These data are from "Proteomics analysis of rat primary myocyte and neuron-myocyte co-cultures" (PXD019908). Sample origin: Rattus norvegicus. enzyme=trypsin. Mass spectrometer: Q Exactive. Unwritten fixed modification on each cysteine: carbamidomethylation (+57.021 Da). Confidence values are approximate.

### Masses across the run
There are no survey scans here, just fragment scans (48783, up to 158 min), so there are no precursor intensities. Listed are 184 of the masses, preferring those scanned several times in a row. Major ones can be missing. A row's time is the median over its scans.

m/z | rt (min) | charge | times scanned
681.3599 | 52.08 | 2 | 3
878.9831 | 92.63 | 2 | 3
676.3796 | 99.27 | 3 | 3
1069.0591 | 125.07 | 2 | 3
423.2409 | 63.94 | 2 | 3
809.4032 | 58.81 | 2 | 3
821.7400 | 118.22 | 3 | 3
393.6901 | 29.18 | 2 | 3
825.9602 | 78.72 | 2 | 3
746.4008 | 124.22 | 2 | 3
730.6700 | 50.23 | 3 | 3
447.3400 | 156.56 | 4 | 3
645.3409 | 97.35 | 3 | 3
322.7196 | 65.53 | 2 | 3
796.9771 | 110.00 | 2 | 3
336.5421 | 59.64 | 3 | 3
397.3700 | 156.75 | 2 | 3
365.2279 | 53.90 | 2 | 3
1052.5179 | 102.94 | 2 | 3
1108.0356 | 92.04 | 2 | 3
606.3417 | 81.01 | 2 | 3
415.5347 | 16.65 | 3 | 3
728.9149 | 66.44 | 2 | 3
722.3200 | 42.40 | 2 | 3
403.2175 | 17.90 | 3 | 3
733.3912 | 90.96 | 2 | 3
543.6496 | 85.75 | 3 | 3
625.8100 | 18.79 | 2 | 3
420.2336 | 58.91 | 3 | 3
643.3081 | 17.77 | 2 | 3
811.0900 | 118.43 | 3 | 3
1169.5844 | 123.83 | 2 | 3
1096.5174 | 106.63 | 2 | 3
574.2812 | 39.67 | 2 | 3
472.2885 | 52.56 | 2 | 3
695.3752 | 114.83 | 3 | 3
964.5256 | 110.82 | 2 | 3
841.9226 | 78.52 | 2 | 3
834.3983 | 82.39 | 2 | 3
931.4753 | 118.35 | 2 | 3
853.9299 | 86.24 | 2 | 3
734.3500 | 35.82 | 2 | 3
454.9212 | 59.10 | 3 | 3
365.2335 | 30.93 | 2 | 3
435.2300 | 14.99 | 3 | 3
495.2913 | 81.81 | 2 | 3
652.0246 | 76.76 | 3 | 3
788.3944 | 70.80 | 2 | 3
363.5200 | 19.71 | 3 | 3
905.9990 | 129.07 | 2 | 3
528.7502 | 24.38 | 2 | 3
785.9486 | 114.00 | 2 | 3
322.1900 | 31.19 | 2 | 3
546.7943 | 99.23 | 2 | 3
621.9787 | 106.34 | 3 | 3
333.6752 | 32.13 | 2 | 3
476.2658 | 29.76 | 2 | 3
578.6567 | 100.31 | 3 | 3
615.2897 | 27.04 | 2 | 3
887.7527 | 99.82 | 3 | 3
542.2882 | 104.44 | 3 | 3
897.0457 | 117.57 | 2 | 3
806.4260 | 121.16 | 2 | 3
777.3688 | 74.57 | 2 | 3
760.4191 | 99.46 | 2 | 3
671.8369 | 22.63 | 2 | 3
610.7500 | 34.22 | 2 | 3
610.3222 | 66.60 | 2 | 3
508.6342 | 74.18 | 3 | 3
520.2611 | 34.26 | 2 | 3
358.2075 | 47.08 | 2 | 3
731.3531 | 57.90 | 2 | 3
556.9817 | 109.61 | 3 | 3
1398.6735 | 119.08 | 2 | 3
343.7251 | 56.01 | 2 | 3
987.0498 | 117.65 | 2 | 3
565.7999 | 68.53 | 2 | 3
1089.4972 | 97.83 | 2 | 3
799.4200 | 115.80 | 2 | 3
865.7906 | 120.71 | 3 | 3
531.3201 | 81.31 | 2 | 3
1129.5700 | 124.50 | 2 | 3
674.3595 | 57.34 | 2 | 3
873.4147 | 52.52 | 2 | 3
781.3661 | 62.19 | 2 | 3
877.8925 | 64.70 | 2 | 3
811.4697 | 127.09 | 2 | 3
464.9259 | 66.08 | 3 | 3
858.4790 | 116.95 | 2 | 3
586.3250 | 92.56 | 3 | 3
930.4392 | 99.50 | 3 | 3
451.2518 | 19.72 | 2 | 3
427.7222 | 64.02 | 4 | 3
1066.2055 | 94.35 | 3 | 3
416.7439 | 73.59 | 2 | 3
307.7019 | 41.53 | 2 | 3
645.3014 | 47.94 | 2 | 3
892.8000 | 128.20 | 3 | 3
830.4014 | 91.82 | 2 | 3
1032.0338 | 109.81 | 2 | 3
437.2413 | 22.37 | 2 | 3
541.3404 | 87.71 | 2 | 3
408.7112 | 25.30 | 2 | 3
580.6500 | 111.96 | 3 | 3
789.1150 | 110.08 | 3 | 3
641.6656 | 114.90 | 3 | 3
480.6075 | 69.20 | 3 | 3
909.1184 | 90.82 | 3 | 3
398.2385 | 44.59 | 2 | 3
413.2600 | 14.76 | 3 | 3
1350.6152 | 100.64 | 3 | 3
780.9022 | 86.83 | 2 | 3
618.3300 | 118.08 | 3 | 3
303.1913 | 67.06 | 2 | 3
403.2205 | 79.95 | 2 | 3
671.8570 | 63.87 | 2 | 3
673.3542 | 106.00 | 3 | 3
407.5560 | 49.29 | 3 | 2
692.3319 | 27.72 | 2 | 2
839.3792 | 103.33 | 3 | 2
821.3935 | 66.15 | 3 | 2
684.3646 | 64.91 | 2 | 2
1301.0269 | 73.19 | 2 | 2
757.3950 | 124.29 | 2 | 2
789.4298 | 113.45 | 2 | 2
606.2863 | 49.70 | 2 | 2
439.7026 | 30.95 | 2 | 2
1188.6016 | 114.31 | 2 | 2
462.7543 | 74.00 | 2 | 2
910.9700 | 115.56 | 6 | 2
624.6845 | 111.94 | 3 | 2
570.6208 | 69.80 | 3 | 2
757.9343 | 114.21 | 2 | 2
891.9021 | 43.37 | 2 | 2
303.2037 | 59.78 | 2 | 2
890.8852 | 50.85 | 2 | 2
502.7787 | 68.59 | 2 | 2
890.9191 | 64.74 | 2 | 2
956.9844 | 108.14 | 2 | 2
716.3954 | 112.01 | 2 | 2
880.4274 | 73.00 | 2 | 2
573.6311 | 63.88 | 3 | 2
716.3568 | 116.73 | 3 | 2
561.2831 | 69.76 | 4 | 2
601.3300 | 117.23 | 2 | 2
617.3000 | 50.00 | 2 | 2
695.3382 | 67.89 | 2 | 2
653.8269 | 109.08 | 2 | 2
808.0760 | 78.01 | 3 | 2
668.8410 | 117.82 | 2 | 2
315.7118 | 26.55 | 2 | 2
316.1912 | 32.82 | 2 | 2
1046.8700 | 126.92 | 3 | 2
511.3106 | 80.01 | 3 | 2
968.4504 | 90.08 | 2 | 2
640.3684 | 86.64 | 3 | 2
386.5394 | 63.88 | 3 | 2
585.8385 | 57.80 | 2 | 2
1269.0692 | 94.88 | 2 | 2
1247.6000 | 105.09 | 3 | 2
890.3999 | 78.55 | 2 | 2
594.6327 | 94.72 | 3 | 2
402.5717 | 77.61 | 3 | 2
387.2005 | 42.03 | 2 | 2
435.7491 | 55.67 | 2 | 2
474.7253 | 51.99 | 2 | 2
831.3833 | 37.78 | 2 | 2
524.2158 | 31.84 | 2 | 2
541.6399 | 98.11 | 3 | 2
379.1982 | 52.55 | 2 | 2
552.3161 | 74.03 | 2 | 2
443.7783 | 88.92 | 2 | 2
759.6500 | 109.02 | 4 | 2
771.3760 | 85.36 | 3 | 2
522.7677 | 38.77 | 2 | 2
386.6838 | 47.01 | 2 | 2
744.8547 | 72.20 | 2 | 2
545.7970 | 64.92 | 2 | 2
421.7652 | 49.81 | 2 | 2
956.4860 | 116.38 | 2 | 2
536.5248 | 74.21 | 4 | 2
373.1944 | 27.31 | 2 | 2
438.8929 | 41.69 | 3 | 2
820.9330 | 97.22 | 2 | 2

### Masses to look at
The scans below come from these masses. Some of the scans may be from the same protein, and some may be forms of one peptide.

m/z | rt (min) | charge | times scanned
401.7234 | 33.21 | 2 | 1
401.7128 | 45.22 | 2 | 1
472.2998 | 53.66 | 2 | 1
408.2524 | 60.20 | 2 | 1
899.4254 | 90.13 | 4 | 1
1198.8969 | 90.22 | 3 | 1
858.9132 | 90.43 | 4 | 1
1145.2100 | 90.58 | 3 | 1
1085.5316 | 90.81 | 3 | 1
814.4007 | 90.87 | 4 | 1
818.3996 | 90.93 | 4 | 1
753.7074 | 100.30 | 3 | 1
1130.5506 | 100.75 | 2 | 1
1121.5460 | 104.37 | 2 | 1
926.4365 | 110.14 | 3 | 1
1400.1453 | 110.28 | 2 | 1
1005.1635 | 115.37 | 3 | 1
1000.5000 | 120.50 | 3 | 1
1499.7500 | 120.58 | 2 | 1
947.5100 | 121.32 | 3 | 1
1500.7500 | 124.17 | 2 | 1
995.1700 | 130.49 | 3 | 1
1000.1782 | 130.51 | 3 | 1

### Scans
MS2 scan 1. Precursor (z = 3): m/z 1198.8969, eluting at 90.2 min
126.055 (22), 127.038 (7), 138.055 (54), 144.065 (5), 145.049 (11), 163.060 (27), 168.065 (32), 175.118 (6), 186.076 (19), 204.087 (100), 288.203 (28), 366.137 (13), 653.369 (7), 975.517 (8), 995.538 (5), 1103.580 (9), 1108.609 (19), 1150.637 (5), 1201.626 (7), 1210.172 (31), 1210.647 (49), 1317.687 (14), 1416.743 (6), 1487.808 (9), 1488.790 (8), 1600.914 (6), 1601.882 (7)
Best hit: N[+1378.4757]LSTSIIAVTIQGGAHHLDLR [90%]
Marked peaks: 204.087 (HexNAc oxonium), 138.055 (HexNAc fragment oxonium), 168.065 (HexNAc-2H2O oxonium), 1210.172 (Y1++), 288.203 (y2), 186.076 (HexNAc-H2O oxonium), 1108.609 (Y0++), 1317.687 (y12), 366.137 (HexHexNAc oxonium), 1487.808 (y14), 1103.580 (y10), 975.517 (y9), 653.369 (y5), 1416.743 (y13), 1600.914 (y15), 175.118 (y1), 144.065 (HexNAc fragment oxonium)

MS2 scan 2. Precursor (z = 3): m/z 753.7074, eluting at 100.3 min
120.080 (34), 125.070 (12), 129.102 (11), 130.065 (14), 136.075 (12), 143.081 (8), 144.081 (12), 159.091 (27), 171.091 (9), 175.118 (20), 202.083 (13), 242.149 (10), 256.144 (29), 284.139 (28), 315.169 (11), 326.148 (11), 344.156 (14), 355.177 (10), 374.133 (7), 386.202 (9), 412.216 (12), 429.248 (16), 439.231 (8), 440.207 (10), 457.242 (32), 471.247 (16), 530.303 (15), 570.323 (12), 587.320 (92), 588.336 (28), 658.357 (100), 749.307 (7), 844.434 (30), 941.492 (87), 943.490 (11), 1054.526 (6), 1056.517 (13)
Best hit: AASNIIFSNGDLDPWAGGGIQR [99%]
Marked peaks: 658.357 (y7), 587.320 (y6), 941.492 (y9), 120.080 (imm. F), 457.242 (b5), 844.434 (y8), 256.144 (internal PW-CO), 284.139 (internal PW), 159.091 (imm. W), 175.118 (y1), 471.247 (y9++), 530.303 (y5), 344.156 (b4), 1056.517 (y10), 202.083 (internal SN), 570.323 (b6), 125.070 (b2-H2O), 326.148 (b4-H2O), 440.207 (b5-NH3), 355.177 (internal PWA), 242.149 (internal IQ), 386.202 (internal ASNI), 439.231 (b5-H2O), 143.081 (b2)

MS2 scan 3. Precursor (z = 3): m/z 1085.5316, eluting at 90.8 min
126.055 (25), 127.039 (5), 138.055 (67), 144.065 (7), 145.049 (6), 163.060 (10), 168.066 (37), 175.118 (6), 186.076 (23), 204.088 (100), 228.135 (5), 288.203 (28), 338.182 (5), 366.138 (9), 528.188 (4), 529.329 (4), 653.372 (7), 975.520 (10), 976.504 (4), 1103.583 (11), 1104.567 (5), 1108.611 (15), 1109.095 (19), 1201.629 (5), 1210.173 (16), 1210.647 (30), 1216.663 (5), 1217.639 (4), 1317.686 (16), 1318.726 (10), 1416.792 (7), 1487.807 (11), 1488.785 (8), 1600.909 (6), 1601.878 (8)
Best hit: NLSTSIIAVTIQGGAHHLDLR with an N-glycan of about 1038 Da, composition not settled [90%]
Marked peaks: 204.088 (HexNAc oxonium), 138.055 (HexNAc fragment oxonium), 168.066 (HexNAc-2H2O oxonium), 288.203 (y2), 186.076 (HexNAc-H2O oxonium), 1210.173 (Y1++), 1317.686 (y12), 1108.611 (Y0++), 1487.807 (y14), 1103.583 (y10), 975.520 (y9), 366.138 (HexHexNAc oxonium), 1416.792 (y13), 144.065 (HexNAc fragment oxonium), 653.372 (y5), 175.118 (y1), 1600.909 (y15), 228.135 (b2), 1216.663 (y11), 528.188 (Hex2HexNAc oxonium)

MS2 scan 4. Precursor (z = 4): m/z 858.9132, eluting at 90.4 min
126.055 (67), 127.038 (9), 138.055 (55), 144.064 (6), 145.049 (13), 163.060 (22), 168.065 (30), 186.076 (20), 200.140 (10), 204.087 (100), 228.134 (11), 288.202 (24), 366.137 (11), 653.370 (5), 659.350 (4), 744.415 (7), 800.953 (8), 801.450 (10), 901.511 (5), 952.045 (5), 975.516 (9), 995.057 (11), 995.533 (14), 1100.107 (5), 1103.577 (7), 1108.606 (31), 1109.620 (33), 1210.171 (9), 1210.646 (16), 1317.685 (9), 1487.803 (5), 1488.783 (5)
Best hit: N[+1216.4229]LSTSIIAVTIQGGAHHLDLR [90%]
Marked peaks: 204.087 (HexNAc oxonium), 138.055 (HexNAc fragment oxonium), 1108.606 (Y0++), 168.065 (HexNAc-2H2O oxonium), 288.202 (y2), 186.076 (HexNAc-H2O oxonium), 228.134 (b2), 995.057 (y19++), 366.137 (HexHexNAc oxonium), 200.140 (a2), 801.450 (y15++ isotope), 1210.171 (Y1++), 1317.685 (y12), 975.516 (y9), 800.953 (y15++), 744.415 (y14++), 1103.577 (y10), 144.064 (HexNAc fragment oxonium), 1487.803 (y14), 653.370 (y5), 659.350 (y12++)

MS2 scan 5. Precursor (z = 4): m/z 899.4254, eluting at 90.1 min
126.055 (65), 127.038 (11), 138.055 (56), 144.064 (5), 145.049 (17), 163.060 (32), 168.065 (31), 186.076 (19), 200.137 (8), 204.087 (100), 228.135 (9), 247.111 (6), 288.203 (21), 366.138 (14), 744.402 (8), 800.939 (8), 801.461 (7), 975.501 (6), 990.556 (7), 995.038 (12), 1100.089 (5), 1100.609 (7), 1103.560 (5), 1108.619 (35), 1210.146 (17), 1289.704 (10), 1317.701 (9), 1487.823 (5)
Best hit: N[+1378.4757]LSTSIIAVTIQGGAHHLDLR [90%]
Marked peaks: 204.087 (HexNAc oxonium), 138.055 (HexNAc fragment oxonium), 1108.619 (Y0++), 168.065 (HexNAc-2H2O oxonium), 288.203 (y2), 186.076 (HexNAc-H2O oxonium), 1210.146 (Y1++), 366.138 (HexHexNAc oxonium), 995.038 (y19++), 228.135 (b2), 1317.701 (y12), 200.137 (a2), 744.402 (y14++), 800.939 (y15++), 975.501 (y9), 1103.560 (y10), 144.064 (HexNAc fragment oxonium), 1487.823 (y14)

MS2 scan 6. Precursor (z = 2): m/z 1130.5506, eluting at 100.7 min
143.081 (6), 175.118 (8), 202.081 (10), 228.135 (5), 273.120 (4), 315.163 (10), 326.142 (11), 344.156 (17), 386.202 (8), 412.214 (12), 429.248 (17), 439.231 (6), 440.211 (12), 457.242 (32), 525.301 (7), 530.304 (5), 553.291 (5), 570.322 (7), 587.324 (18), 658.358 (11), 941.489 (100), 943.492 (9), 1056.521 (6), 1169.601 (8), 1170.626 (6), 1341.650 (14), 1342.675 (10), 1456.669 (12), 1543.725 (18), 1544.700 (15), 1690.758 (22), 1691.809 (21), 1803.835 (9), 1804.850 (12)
Relative to scan 2, the neutral mass is about 0.99 Da heavier. The peaks in common include that scan's b5, b6, y1, y5, y6, y7, y9 and y10.
Best hit: AASNIIFSN[+0.9840]GDLDPWAGGGIQR [99%]
Marked peaks: 941.489 (y9), 457.242 (b5), 1690.758 (y16), 587.324 (y6), 1543.725 (y15), 344.156 (b4), 1341.650 (y13), 440.211 (b5-NH3), 1456.669 (y14), 1804.850 (y17 isotope), 658.358 (y7), 326.142 (b4-H2O), 202.081 (internal SN), 315.163 (internal SNI), 1803.835 (y17), 175.118 (y1), 386.202 (internal ASNI), 1169.601 (y11), 570.322 (b6), 143.081 (b2), 1056.521 (y10), 439.231 (b5-H2O), 553.291 (b6-NH3), 228.135 (internal NI), 530.304 (y5), 273.120 (internal ASN)

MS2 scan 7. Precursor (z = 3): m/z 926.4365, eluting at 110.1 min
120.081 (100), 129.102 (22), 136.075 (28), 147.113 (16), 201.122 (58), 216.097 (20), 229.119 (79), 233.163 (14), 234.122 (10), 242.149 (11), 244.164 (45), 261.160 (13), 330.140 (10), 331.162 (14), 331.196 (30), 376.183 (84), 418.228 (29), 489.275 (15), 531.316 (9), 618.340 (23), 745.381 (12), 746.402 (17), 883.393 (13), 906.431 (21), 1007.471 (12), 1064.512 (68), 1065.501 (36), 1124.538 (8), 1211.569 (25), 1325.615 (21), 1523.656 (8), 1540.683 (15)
Best hit: DLFLQGAYDTISQNFGTCQSLSSPK [99%]
Marked peaks: 120.081 (imm. F), 376.183 (b3), 229.119 (b2), 1064.512 (y10), 201.122 (a2), 244.164 (y2), 331.196 (y3), 418.228 (y4), 136.075 (imm. Y), 1211.569 (y11), 618.340 (y6), 129.102 (y1-H2O), 906.431 (y8), 1325.615 (y12), 216.097 (internal SQ), 746.402 (y7), 147.113 (y1), 1540.683 (y14), 489.275 (b4), 233.163 (internal LF-CO), 261.160 (internal LF), 1007.471 (y9), 745.381 (b7), 242.149 (internal LQ), 330.140 (internal SQN), 531.316 (y5), 1523.656 (y14-NH3), 1124.538 (b10)

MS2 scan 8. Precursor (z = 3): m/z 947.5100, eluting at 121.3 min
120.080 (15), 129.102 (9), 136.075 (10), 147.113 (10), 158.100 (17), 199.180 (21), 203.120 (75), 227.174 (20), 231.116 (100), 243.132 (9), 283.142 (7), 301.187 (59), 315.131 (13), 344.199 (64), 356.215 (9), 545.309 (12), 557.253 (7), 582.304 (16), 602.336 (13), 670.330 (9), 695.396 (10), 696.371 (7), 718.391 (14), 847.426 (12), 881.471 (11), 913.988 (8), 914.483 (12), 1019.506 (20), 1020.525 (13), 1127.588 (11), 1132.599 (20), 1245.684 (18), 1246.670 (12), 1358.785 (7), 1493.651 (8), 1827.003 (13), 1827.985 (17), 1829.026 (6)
Best hit: MVLLEGGEALPFSHLILATGSTGPFPGK via the M+1 peak [90%]
Marked peaks: 231.116 (b2), 203.120 (a2), 344.199 (b3), 301.187 (y3), 199.180 (internal LL-CO), 227.174 (internal LL), 1132.599 (y12), 1019.506 (y11), 1245.684 (y13), 582.304 (internal PFSHL), 120.080 (imm. F), 1827.003 (y18), 602.336 (y6), 315.131 (internal GGEA), 545.309 (y5), 914.483 (y18++ isotope), 847.426 (y9), 1127.588 (y23++), 147.113 (y1), 129.102 (y1-H2O), 243.132 (internal LE), 913.988 (y18++), 1358.785 (y14)

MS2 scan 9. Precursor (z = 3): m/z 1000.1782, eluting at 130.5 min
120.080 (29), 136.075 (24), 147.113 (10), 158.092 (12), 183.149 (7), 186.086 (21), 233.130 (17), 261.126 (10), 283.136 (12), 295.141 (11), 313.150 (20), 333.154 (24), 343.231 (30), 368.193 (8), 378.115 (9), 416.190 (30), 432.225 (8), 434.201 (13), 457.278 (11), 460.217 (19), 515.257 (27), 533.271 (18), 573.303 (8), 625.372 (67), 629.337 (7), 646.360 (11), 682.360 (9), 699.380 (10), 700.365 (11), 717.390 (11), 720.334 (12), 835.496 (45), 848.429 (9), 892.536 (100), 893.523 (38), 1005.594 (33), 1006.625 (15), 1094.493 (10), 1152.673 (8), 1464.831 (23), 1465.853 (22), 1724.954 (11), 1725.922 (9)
Best hit: NAFTVLAMMDYP[+15.9949]YPTNFLGPLPANPVK via the M+1 peak [55%]; alternatively NAFTVLAMM[+15.9949]DYPYPTNFLGPLPANPVK via the M+1 peak [30%]
Localization is not certain.
Marked peaks for the first candidate: 892.536 (y9), 625.372 (y6), 835.496 (y8), 1005.594 (y10), 416.190 (b4-H2O), 343.231 (y3), 120.080 (imm. F), 515.257 (b5-H2O), 136.075 (imm. Y), 333.154 (b3), 1464.831 (y14), 186.086 (b2), 313.150 (internal PTN), 460.217 (internal PTNF), 533.271 (b5), 434.201 (b4), 158.092 (a2), 700.365 (b7-NH3), 295.141 (internal PTN-H2O), 717.390 (b7), 646.360 (b6), 457.278 (y4), 147.113 (y1), 699.380 (b7-H2O), 1094.493 (b10), 848.429 (b8), 378.115 (internal MMD), 432.225 (internal NFLG), 1152.673 (y11), 573.303 (internal PTNFL), 629.337 (b6-NH3)

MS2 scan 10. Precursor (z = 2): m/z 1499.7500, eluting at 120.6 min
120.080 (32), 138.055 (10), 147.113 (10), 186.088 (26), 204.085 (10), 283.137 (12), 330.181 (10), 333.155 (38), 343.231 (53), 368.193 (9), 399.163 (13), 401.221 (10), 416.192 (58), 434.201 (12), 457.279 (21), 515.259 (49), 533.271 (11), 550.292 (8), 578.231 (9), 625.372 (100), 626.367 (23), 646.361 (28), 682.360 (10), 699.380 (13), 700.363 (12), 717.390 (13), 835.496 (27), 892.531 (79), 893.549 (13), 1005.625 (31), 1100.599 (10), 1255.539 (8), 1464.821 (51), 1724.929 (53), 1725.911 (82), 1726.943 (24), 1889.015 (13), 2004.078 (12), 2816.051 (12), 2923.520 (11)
Best hit: NAFTVLAMM[+15.9949]DYPYPTNFLGPLPANPVK via the M+1 peak [70%]; alternatively NAFTVLAM[+15.9949]MDYPYPTNFLGPLPANPVK via the M+1 peak [25%]
Localization is not certain.
Marked peaks for the first candidate: 625.372 (y6), 892.531 (y9), 416.192 (b4-H2O), 1724.929 (y16), 343.231 (y3), 1464.821 (y14), 515.259 (b5-H2O), 333.155 (b3), 120.080 (imm. F), 1005.625 (y10), 646.361 (b6), 835.496 (y8), 186.088 (b2), 457.279 (y4), 717.390 (b7), 699.380 (b7-H2O), 700.363 (b7-NH3), 434.201 (b4), 533.271 (b5), 147.113 (y1), 1255.539 (b11-H2O)

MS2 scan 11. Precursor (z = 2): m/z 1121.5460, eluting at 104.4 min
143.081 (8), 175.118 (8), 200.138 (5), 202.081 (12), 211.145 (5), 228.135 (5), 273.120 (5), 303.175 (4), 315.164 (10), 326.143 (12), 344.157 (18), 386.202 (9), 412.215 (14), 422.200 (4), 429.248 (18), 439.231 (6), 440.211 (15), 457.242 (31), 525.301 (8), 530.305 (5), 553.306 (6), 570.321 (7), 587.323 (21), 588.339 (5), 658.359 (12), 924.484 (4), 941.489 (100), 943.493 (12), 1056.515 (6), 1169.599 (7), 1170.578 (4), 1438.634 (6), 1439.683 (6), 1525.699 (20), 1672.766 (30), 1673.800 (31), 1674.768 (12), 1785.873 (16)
Against scan 2, the neutral mass is about 17.02 Da lighter. Shared peaks include that scan's b5, b6, y1, y5, y6, y7, y9 and y10.
Best hit: AASNIIFSN[-17.0265]GDLDPWAGGGIQR [70%]
Marked peaks: 941.489 (y9), 457.242 (b5), 1672.766 (y16), 587.323 (y6), 1525.699 (y15), 344.157 (b4), 440.211 (b5-NH3), 202.081 (internal SN), 658.359 (y7), 326.143 (b4-H2O), 315.164 (internal SNI), 386.202 (internal ASNI), 175.118 (y1), 143.081 (b2), 1169.599 (y11), 570.321 (b6), 439.231 (b5-H2O), 1056.515 (y10), 200.138 (internal NI-CO), 530.305 (y5), 228.135 (internal NI), 273.120 (internal ASN), 303.175 (y2)

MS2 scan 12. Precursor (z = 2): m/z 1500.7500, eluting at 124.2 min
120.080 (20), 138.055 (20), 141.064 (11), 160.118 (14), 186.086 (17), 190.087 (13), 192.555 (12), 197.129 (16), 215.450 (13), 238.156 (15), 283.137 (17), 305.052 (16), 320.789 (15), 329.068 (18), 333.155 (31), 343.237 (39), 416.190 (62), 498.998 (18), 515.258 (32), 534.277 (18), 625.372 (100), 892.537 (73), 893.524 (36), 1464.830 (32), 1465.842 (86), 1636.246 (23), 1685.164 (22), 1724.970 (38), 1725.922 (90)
Best hit: NAFTVLAM[+15.9949]MDYPYPTNFLGPLPANPVK via the M+3 peak [50%]; alternatively NAFTVLAMM[+15.9949]DYPYPTNFLGPLPANPVK via the M+3 peak [40%]
Localization is not certain.
Marked peaks for the first candidate: 625.372 (y6), 1465.842 (y14 isotope), 892.537 (y9), 416.190 (b4-H2O), 343.237 (y3), 1724.970 (y16), 1464.830 (y14), 515.258 (b5-H2O), 333.155 (b3), 120.080 (imm. F), 186.086 (b2), 197.129 (internal PV)

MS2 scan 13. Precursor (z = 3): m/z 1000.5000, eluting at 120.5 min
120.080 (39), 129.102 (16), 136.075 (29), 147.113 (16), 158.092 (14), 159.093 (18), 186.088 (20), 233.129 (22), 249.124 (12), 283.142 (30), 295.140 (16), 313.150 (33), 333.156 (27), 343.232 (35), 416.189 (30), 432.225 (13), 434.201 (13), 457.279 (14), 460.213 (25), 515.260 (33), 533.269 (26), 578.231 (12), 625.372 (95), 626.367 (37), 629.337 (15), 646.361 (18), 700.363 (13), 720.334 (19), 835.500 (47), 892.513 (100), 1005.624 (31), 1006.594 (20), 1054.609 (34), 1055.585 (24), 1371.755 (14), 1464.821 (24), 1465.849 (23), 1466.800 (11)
Best hit: NAFTVLAMM[+15.9949]DYPYPTNFLGPLPANPVK via the M+2 peak [50%]; alternatively NAFTVLAM[+15.9949]MDYPYPTNFLGPLPANPVK via the M+2 peak [35%]; alternatively NAFTVLAMMDYP[+15.9949]YPTNFLGPLPANPVK via the M+2 peak [10%]
Localization is not certain.
Marked peaks for the first candidate: 892.513 (y9), 625.372 (y6), 835.500 (y8), 120.080 (imm. F), 343.232 (y3), 313.150 (internal PTN), 515.260 (b5-H2O), 1005.624 (y10), 416.189 (b4-H2O), 283.142 (internal PAN), 136.075 (imm. Y), 333.156 (b3), 533.269 (b5), 1464.821 (y14), 186.088 (b2), 720.334 (internal PYPTNF), 646.361 (b6), 129.102 (y1-H2O), 147.113 (y1), 295.140 (internal PTN-H2O), 629.337 (b6-NH3), 457.279 (y4), 158.092 (a2), 434.201 (b4), 432.225 (internal NFLG), 700.363 (b7-NH3), 249.124 (internal FT)

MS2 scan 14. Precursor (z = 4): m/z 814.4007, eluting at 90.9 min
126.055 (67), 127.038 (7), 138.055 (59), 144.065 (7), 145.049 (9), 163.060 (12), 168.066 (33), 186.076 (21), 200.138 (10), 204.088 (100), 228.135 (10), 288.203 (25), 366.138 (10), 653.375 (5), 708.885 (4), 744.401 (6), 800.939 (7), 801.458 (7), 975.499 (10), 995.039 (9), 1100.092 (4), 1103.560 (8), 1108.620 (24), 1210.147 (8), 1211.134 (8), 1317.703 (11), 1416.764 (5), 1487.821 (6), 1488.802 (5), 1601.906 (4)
Best hit: NLSTSIIAVTIQGGAHHLDLR with an N-glycan of about 1038 Da, composition not settled [90%]
Marked peaks: 204.088 (HexNAc oxonium), 138.055 (HexNAc fragment oxonium), 168.066 (HexNAc-2H2O oxonium), 288.203 (y2), 1108.620 (Y0++), 186.076 (HexNAc-H2O oxonium), 1317.703 (y12), 228.135 (b2), 366.138 (HexHexNAc oxonium), 975.499 (y9), 200.138 (a2), 995.039 (y19++), 1103.560 (y10), 1210.147 (Y1++), 800.939 (y15++), 144.065 (HexNAc fragment oxonium), 1487.821 (y14), 744.401 (y14++), 1416.764 (y13), 653.375 (y5), 708.885 (y13++)

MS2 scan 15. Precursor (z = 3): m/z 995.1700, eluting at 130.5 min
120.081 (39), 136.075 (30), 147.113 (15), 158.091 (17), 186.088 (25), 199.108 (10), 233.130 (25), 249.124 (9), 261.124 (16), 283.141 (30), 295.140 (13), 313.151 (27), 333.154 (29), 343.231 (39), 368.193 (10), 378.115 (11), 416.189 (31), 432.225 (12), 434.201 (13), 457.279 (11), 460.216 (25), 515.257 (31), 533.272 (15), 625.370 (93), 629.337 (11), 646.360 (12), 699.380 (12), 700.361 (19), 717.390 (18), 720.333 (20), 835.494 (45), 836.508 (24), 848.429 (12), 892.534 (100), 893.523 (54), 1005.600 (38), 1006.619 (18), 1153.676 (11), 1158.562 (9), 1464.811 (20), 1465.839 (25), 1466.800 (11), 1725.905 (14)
Best hit: NAFTVLAMMDYPYPTNFLGPLPANPVK via the M+2 peak [98%]
Marked peaks: 892.534 (y9), 625.370 (y6), 835.494 (y8), 343.231 (y3), 120.081 (imm. F), 1005.600 (y10), 515.257 (b5-H2O), 416.189 (b4-H2O), 283.141 (internal PAN), 136.075 (imm. Y), 333.154 (b3), 313.151 (internal PTN), 233.130 (internal YP-CO), 186.088 (b2), 460.216 (internal PTNF), 1464.811 (y14), 720.333 (internal PYPTNF), 700.361 (b7-NH3), 717.390 (b7), 158.091 (a2), 261.124 (internal YP), 533.272 (b5), 147.113 (y1), 434.201 (b4), 295.140 (internal PTN-H2O), 699.380 (b7-H2O), 646.360 (b6), 848.429 (b8), 432.225 (internal NFLG), 457.279 (y4), 629.337 (b6-NH3), 378.115 (internal MMD), 199.108 (internal PT), 249.124 (internal FT)

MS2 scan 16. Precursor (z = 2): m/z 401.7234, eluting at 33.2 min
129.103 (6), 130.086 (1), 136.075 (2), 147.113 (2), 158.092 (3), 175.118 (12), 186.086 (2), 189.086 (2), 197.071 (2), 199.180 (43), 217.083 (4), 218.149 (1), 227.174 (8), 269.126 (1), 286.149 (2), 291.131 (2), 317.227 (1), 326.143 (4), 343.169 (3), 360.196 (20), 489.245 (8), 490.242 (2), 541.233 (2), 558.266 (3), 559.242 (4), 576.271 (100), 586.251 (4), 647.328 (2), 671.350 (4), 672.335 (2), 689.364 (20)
Best hit: LLSEGQR [99%]
Marked peaks: 576.271 (y5), 199.180 (a2), 360.196 (y3), 175.118 (y1), 489.245 (y4), 227.174 (b2), 217.083 (internal SE), 559.242 (y5-NH3), 671.350 (y6-H2O), 343.169 (y3-NH3), 558.266 (y5-H2O), 158.092 (y1-NH3), 186.086 (internal GQ), 672.335 (y6-NH3), 189.086 (internal SE-CO), 286.149 (y2-NH3)

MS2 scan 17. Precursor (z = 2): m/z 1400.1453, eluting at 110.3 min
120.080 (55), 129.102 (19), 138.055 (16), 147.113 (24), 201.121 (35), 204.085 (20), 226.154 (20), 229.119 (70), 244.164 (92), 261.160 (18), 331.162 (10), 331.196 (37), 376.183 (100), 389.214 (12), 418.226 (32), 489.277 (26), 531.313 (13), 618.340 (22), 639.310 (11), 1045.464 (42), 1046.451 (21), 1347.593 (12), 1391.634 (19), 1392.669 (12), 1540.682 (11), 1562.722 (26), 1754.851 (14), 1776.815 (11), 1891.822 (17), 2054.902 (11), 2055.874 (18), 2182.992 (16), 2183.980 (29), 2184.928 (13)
Compared with scan 7, this peptide measures about 21.99 Da heavier. Recurring here: that scan's b4, y1, y2, y3, y4, y5, y6 and y14.
Best hit: DLFLQGAYDTISQNFGTCQSLSSPK, carrying a sodium ion in place of a proton (+21.982 Da) at an undetermined site [90%]
Marked peaks: 376.183 (b3), 244.164 (y2), 229.119 (b2), 120.080 (imm. F), 1045.464 (b9), 331.196 (y3), 201.121 (a2), 418.226 (y4), 2183.980 (y20 isotope), 489.277 (b4), 147.113 (y1), 618.340 (y6), 226.154 (y2-H2O), 129.102 (y1-H2O), 1391.634 (precursor-NH3++), 261.160 (internal LF), 1891.822 (y17), 2182.992 (y20), 1754.851 (y16), 531.313 (y5), 389.214 (internal FLQ), 2054.902 (y18), 1540.682 (y14)

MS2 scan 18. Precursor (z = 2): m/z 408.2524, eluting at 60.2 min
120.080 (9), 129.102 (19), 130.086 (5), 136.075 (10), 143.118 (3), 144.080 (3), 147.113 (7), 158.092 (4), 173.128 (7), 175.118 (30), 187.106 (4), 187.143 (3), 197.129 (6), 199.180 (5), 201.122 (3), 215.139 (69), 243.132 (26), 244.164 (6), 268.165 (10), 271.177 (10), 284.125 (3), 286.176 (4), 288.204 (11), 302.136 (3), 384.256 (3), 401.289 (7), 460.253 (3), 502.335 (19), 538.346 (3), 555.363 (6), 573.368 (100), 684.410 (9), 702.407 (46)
Best hit: LEATLIR [99%]
Marked peaks: 573.368 (y5), 215.139 (a2), 702.407 (y6), 175.118 (y1), 243.132 (b2), 502.335 (y4), 288.204 (y2), 271.177 (y2-NH3), 684.410 (y6-H2O), 401.289 (y3), 555.363 (y5-H2O), 158.092 (y1-NH3), 286.176 (a3), 384.256 (y3-NH3), 284.125 (internal EAT-H2O), 302.136 (internal EAT)

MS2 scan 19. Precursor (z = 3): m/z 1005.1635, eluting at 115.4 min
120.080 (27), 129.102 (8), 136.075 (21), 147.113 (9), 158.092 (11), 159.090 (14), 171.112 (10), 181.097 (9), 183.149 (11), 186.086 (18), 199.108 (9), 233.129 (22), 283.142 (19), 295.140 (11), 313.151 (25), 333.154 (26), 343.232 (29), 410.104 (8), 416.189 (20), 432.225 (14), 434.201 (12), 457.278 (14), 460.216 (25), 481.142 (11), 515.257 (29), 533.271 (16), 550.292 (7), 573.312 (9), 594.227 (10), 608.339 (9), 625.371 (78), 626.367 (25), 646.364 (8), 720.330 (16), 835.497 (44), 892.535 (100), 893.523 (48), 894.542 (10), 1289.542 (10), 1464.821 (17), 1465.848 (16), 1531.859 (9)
Best hit: NAFTVLAM[+15.9949]M[+15.9949]DYPYPTNFLGPLPANPVK [99%]
Marked peaks: 892.535 (y9), 625.371 (y6), 835.497 (y8), 343.232 (y3), 515.257 (b5-H2O), 120.080 (imm. F), 333.154 (b3), 460.216 (internal PTNF), 313.151 (internal PTN), 136.075 (imm. Y), 416.189 (b4-H2O), 283.142 (internal PAN), 186.086 (b2), 1464.821 (y14), 533.271 (b5), 720.330 (internal PYPTNF), 432.225 (internal NFLG), 457.278 (y4), 434.201 (b4), 295.140 (internal PTN-H2O), 481.142 (internal AM[+15.9949]M[+15.9949]D), 158.092 (a2), 171.112 (internal LG), 1289.542 (b11), 199.108 (internal PT), 181.097 (internal PT-H2O), 608.339 (y6-NH3), 147.113 (y1), 410.104 (internal M[+15.9949]M[+15.9949]D), 646.364 (b6), 129.102 (y1-H2O)

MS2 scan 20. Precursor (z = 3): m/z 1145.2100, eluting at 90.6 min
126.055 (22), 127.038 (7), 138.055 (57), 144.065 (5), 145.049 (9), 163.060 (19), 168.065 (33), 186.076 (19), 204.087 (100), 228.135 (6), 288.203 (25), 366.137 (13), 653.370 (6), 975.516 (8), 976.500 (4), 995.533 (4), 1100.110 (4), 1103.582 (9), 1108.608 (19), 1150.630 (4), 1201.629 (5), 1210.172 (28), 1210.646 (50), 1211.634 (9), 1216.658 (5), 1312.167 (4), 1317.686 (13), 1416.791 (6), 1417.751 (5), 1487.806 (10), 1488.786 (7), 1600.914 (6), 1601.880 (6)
Best hit: NLSTSIIAVTIQGGAHHLDLR plus an N-glycan near 1216 Da; its composition is open, taking the precursor as the M+1 isotope peak [90%]
Marked peaks: 204.087 (HexNAc oxonium), 138.055 (HexNAc fragment oxonium), 168.065 (HexNAc-2H2O oxonium), 1210.172 (Y1++), 288.203 (y2), 186.076 (HexNAc-H2O oxonium), 1108.608 (Y0++), 366.137 (HexHexNAc oxonium), 1317.686 (y12), 1487.806 (y14), 1103.582 (y10), 975.516 (y9), 1600.914 (y15), 1416.791 (y13), 653.370 (y5), 228.135 (b2), 144.065 (HexNAc fragment oxonium), 1216.658 (y11)

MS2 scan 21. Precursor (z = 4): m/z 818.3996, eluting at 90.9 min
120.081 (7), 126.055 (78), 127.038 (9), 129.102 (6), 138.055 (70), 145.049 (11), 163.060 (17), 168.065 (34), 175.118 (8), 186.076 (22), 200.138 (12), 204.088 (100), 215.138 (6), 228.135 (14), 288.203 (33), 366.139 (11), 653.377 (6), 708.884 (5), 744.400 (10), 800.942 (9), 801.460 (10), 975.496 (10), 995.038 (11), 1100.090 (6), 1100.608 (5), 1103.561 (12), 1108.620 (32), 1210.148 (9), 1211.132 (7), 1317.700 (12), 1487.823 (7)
Best hit: N[+1054.3700]LSTSIIAVTIQGGAHHLDLR [90%]
Marked peaks: 204.088 (HexNAc oxonium), 138.055 (HexNAc fragment oxonium), 168.065 (HexNAc-2H2O oxonium), 288.203 (y2), 1108.620 (Y0++), 186.076 (HexNAc-H2O oxonium), 228.135 (b2), 1103.561 (y10), 1317.700 (y12), 200.138 (a2), 995.038 (y19++), 366.139 (HexHexNAc oxonium), 744.400 (y14++), 975.496 (y9), 1210.148 (Y1++), 800.942 (y15++), 175.118 (y1), 1487.823 (y14), 215.138 (internal TI), 653.377 (y5), 708.884 (y13++)

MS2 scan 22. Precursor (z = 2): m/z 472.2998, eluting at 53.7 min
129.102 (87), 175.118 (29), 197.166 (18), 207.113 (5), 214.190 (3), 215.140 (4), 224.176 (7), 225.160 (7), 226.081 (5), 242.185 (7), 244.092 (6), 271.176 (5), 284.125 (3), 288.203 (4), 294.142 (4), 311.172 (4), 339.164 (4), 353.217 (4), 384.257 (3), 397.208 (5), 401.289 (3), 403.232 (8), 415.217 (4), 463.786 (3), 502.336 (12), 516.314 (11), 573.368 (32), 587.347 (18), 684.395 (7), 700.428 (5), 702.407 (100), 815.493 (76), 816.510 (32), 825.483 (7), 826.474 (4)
Against scan 18, the neutral mass is about 128.09 Da heavier. Recurring here: scan 18's y1, y2, y3, y4, y5 and y6.
Best hit: KLEATLIR [99%]
Marked peaks: 702.407 (y6), 815.493 (y7), 573.368 (y5), 175.118 (y1), 502.336 (y4), 684.395 (y6-H2O), 224.176 (b2-H2O), 242.185 (b2), 225.160 (b2-NH3), 271.176 (y2-NH3), 215.140 (internal TL), 353.217 (b3-H2O), 415.217 (internal LEAT), 288.203 (y2), 401.289 (y3), 463.786 (precursor-NH3++), 384.257 (y3-NH3), 214.190 (a2)

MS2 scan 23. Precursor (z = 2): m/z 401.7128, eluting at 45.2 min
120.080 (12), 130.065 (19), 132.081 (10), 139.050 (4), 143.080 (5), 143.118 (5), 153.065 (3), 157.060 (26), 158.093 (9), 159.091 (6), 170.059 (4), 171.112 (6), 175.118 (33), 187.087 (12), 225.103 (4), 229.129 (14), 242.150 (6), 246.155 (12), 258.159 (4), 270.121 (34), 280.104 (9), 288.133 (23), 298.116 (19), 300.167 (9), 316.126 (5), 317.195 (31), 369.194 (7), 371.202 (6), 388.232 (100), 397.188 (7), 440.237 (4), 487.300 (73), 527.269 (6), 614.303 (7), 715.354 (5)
Best hit: EWVAAAR [99%]
Marked peaks: 388.232 (y4), 487.300 (y5), 175.118 (y1), 317.195 (y3), 288.133 (a2), 298.116 (b2-H2O), 229.129 (y2-NH3), 246.155 (y2), 158.093 (y1-NH3), 300.167 (y3-NH3), 397.188 (b3-H2O), 171.112 (internal VA), 371.202 (y4-NH3), 159.091 (imm. W), 242.150 (internal VAA), 316.126 (b2), 143.080 (internal AA), 143.118 (internal VA-CO)

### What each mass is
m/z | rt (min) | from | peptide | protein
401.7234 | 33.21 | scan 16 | LLSEGQR | Dpp7
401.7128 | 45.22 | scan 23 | EWVAAAR | Dpp7
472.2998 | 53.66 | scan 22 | KLEATLIR | Dpp7
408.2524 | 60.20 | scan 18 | LEATLIR | Dpp7
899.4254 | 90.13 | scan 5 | N[+1378.4757]LSTSIIAVTIQGGAHHLDLR | Dpp7
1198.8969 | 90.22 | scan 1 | N[+1378.4757]LSTSIIAVTIQGGAHHLDLR | Dpp7
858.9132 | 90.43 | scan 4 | N[+1216.4229]LSTSIIAVTIQGGAHHLDLR | Dpp7
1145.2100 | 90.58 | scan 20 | NLSTSIIAVTIQGGAHHLDLR, glycosylated (about 1216 Da of glycan, composition uncertain), taking the precursor as the M+1 isotope peak | Dpp7
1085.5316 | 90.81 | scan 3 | NLSTSIIAVTIQGGAHHLDLR, glycosylated (about 1038 Da of glycan, composition uncertain) | Dpp7
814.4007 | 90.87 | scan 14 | NLSTSIIAVTIQGGAHHLDLR, glycosylated (about 1038 Da of glycan, composition uncertain) | Dpp7
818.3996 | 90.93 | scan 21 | N[+1054.3700]LSTSIIAVTIQGGAHHLDLR | Dpp7
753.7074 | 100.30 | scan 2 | AASNIIFSNGDLDPWAGGGIQR | Dpp7
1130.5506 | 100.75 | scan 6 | AASNIIFSN[+0.9840]GDLDPWAGGGIQR | Dpp7
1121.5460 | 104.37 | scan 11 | AASNIIFSN[-17.0265]GDLDPWAGGGIQR (uncertain) | Dpp7, if the peptide is right
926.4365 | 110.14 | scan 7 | DLFLQGAYDTISQNFGTCQSLSSPK | Dpp7
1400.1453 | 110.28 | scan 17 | DLFLQGAYDTISQNFGTCQSLSSPK with a sodium ion in place of a proton (+21.982 Da); the site is not settled | Dpp7
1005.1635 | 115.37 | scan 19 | NAFTVLAM[+15.9949]M[+15.9949]DYPYPTNFLGPLPANPVK | Dpp7
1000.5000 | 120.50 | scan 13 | NAFTVLAMM[+15.9949]DYPYPTNFLGPLPANPVK via the M+2 peak (site uncertain) | Dpp7
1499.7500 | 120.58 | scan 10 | NAFTVLAMM[+15.9949]DYPYPTNFLGPLPANPVK via the M+1 peak (site uncertain) | Dpp7
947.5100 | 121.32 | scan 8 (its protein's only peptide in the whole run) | MVLLEGGEALPFSHLILATGSTGPFPGK via the M+1 peak | Aifm2 (rests on one peptide)
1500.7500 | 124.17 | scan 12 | NAFTVLAM[+15.9949]MDYPYPTNFLGPLPANPVK via the M+3 peak (site uncertain) | Dpp7
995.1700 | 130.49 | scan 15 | NAFTVLAMMDYPYPTNFLGPLPANPVK via the M+2 peak | Dpp7
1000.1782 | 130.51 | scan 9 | NAFTVLAMMDYP[+15.9949]YPTNFLGPLPANPVK via the M+1 peak (site uncertain) | Dpp7

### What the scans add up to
- Scans 1, 2, 3, 4, 5, 6, 7, 9, 10, 12, 13, 14, 15, 16, 17, 18, 19, 20, 21, 22 and 23: 8 peptides of Dipeptidyl peptidase 2 (Dpp7, Q9EPB1). These scans cover residues 239-263, 274-300, 306-312, 416-458 and 473-487 of its 500 residues. Scan 11 may belong here too.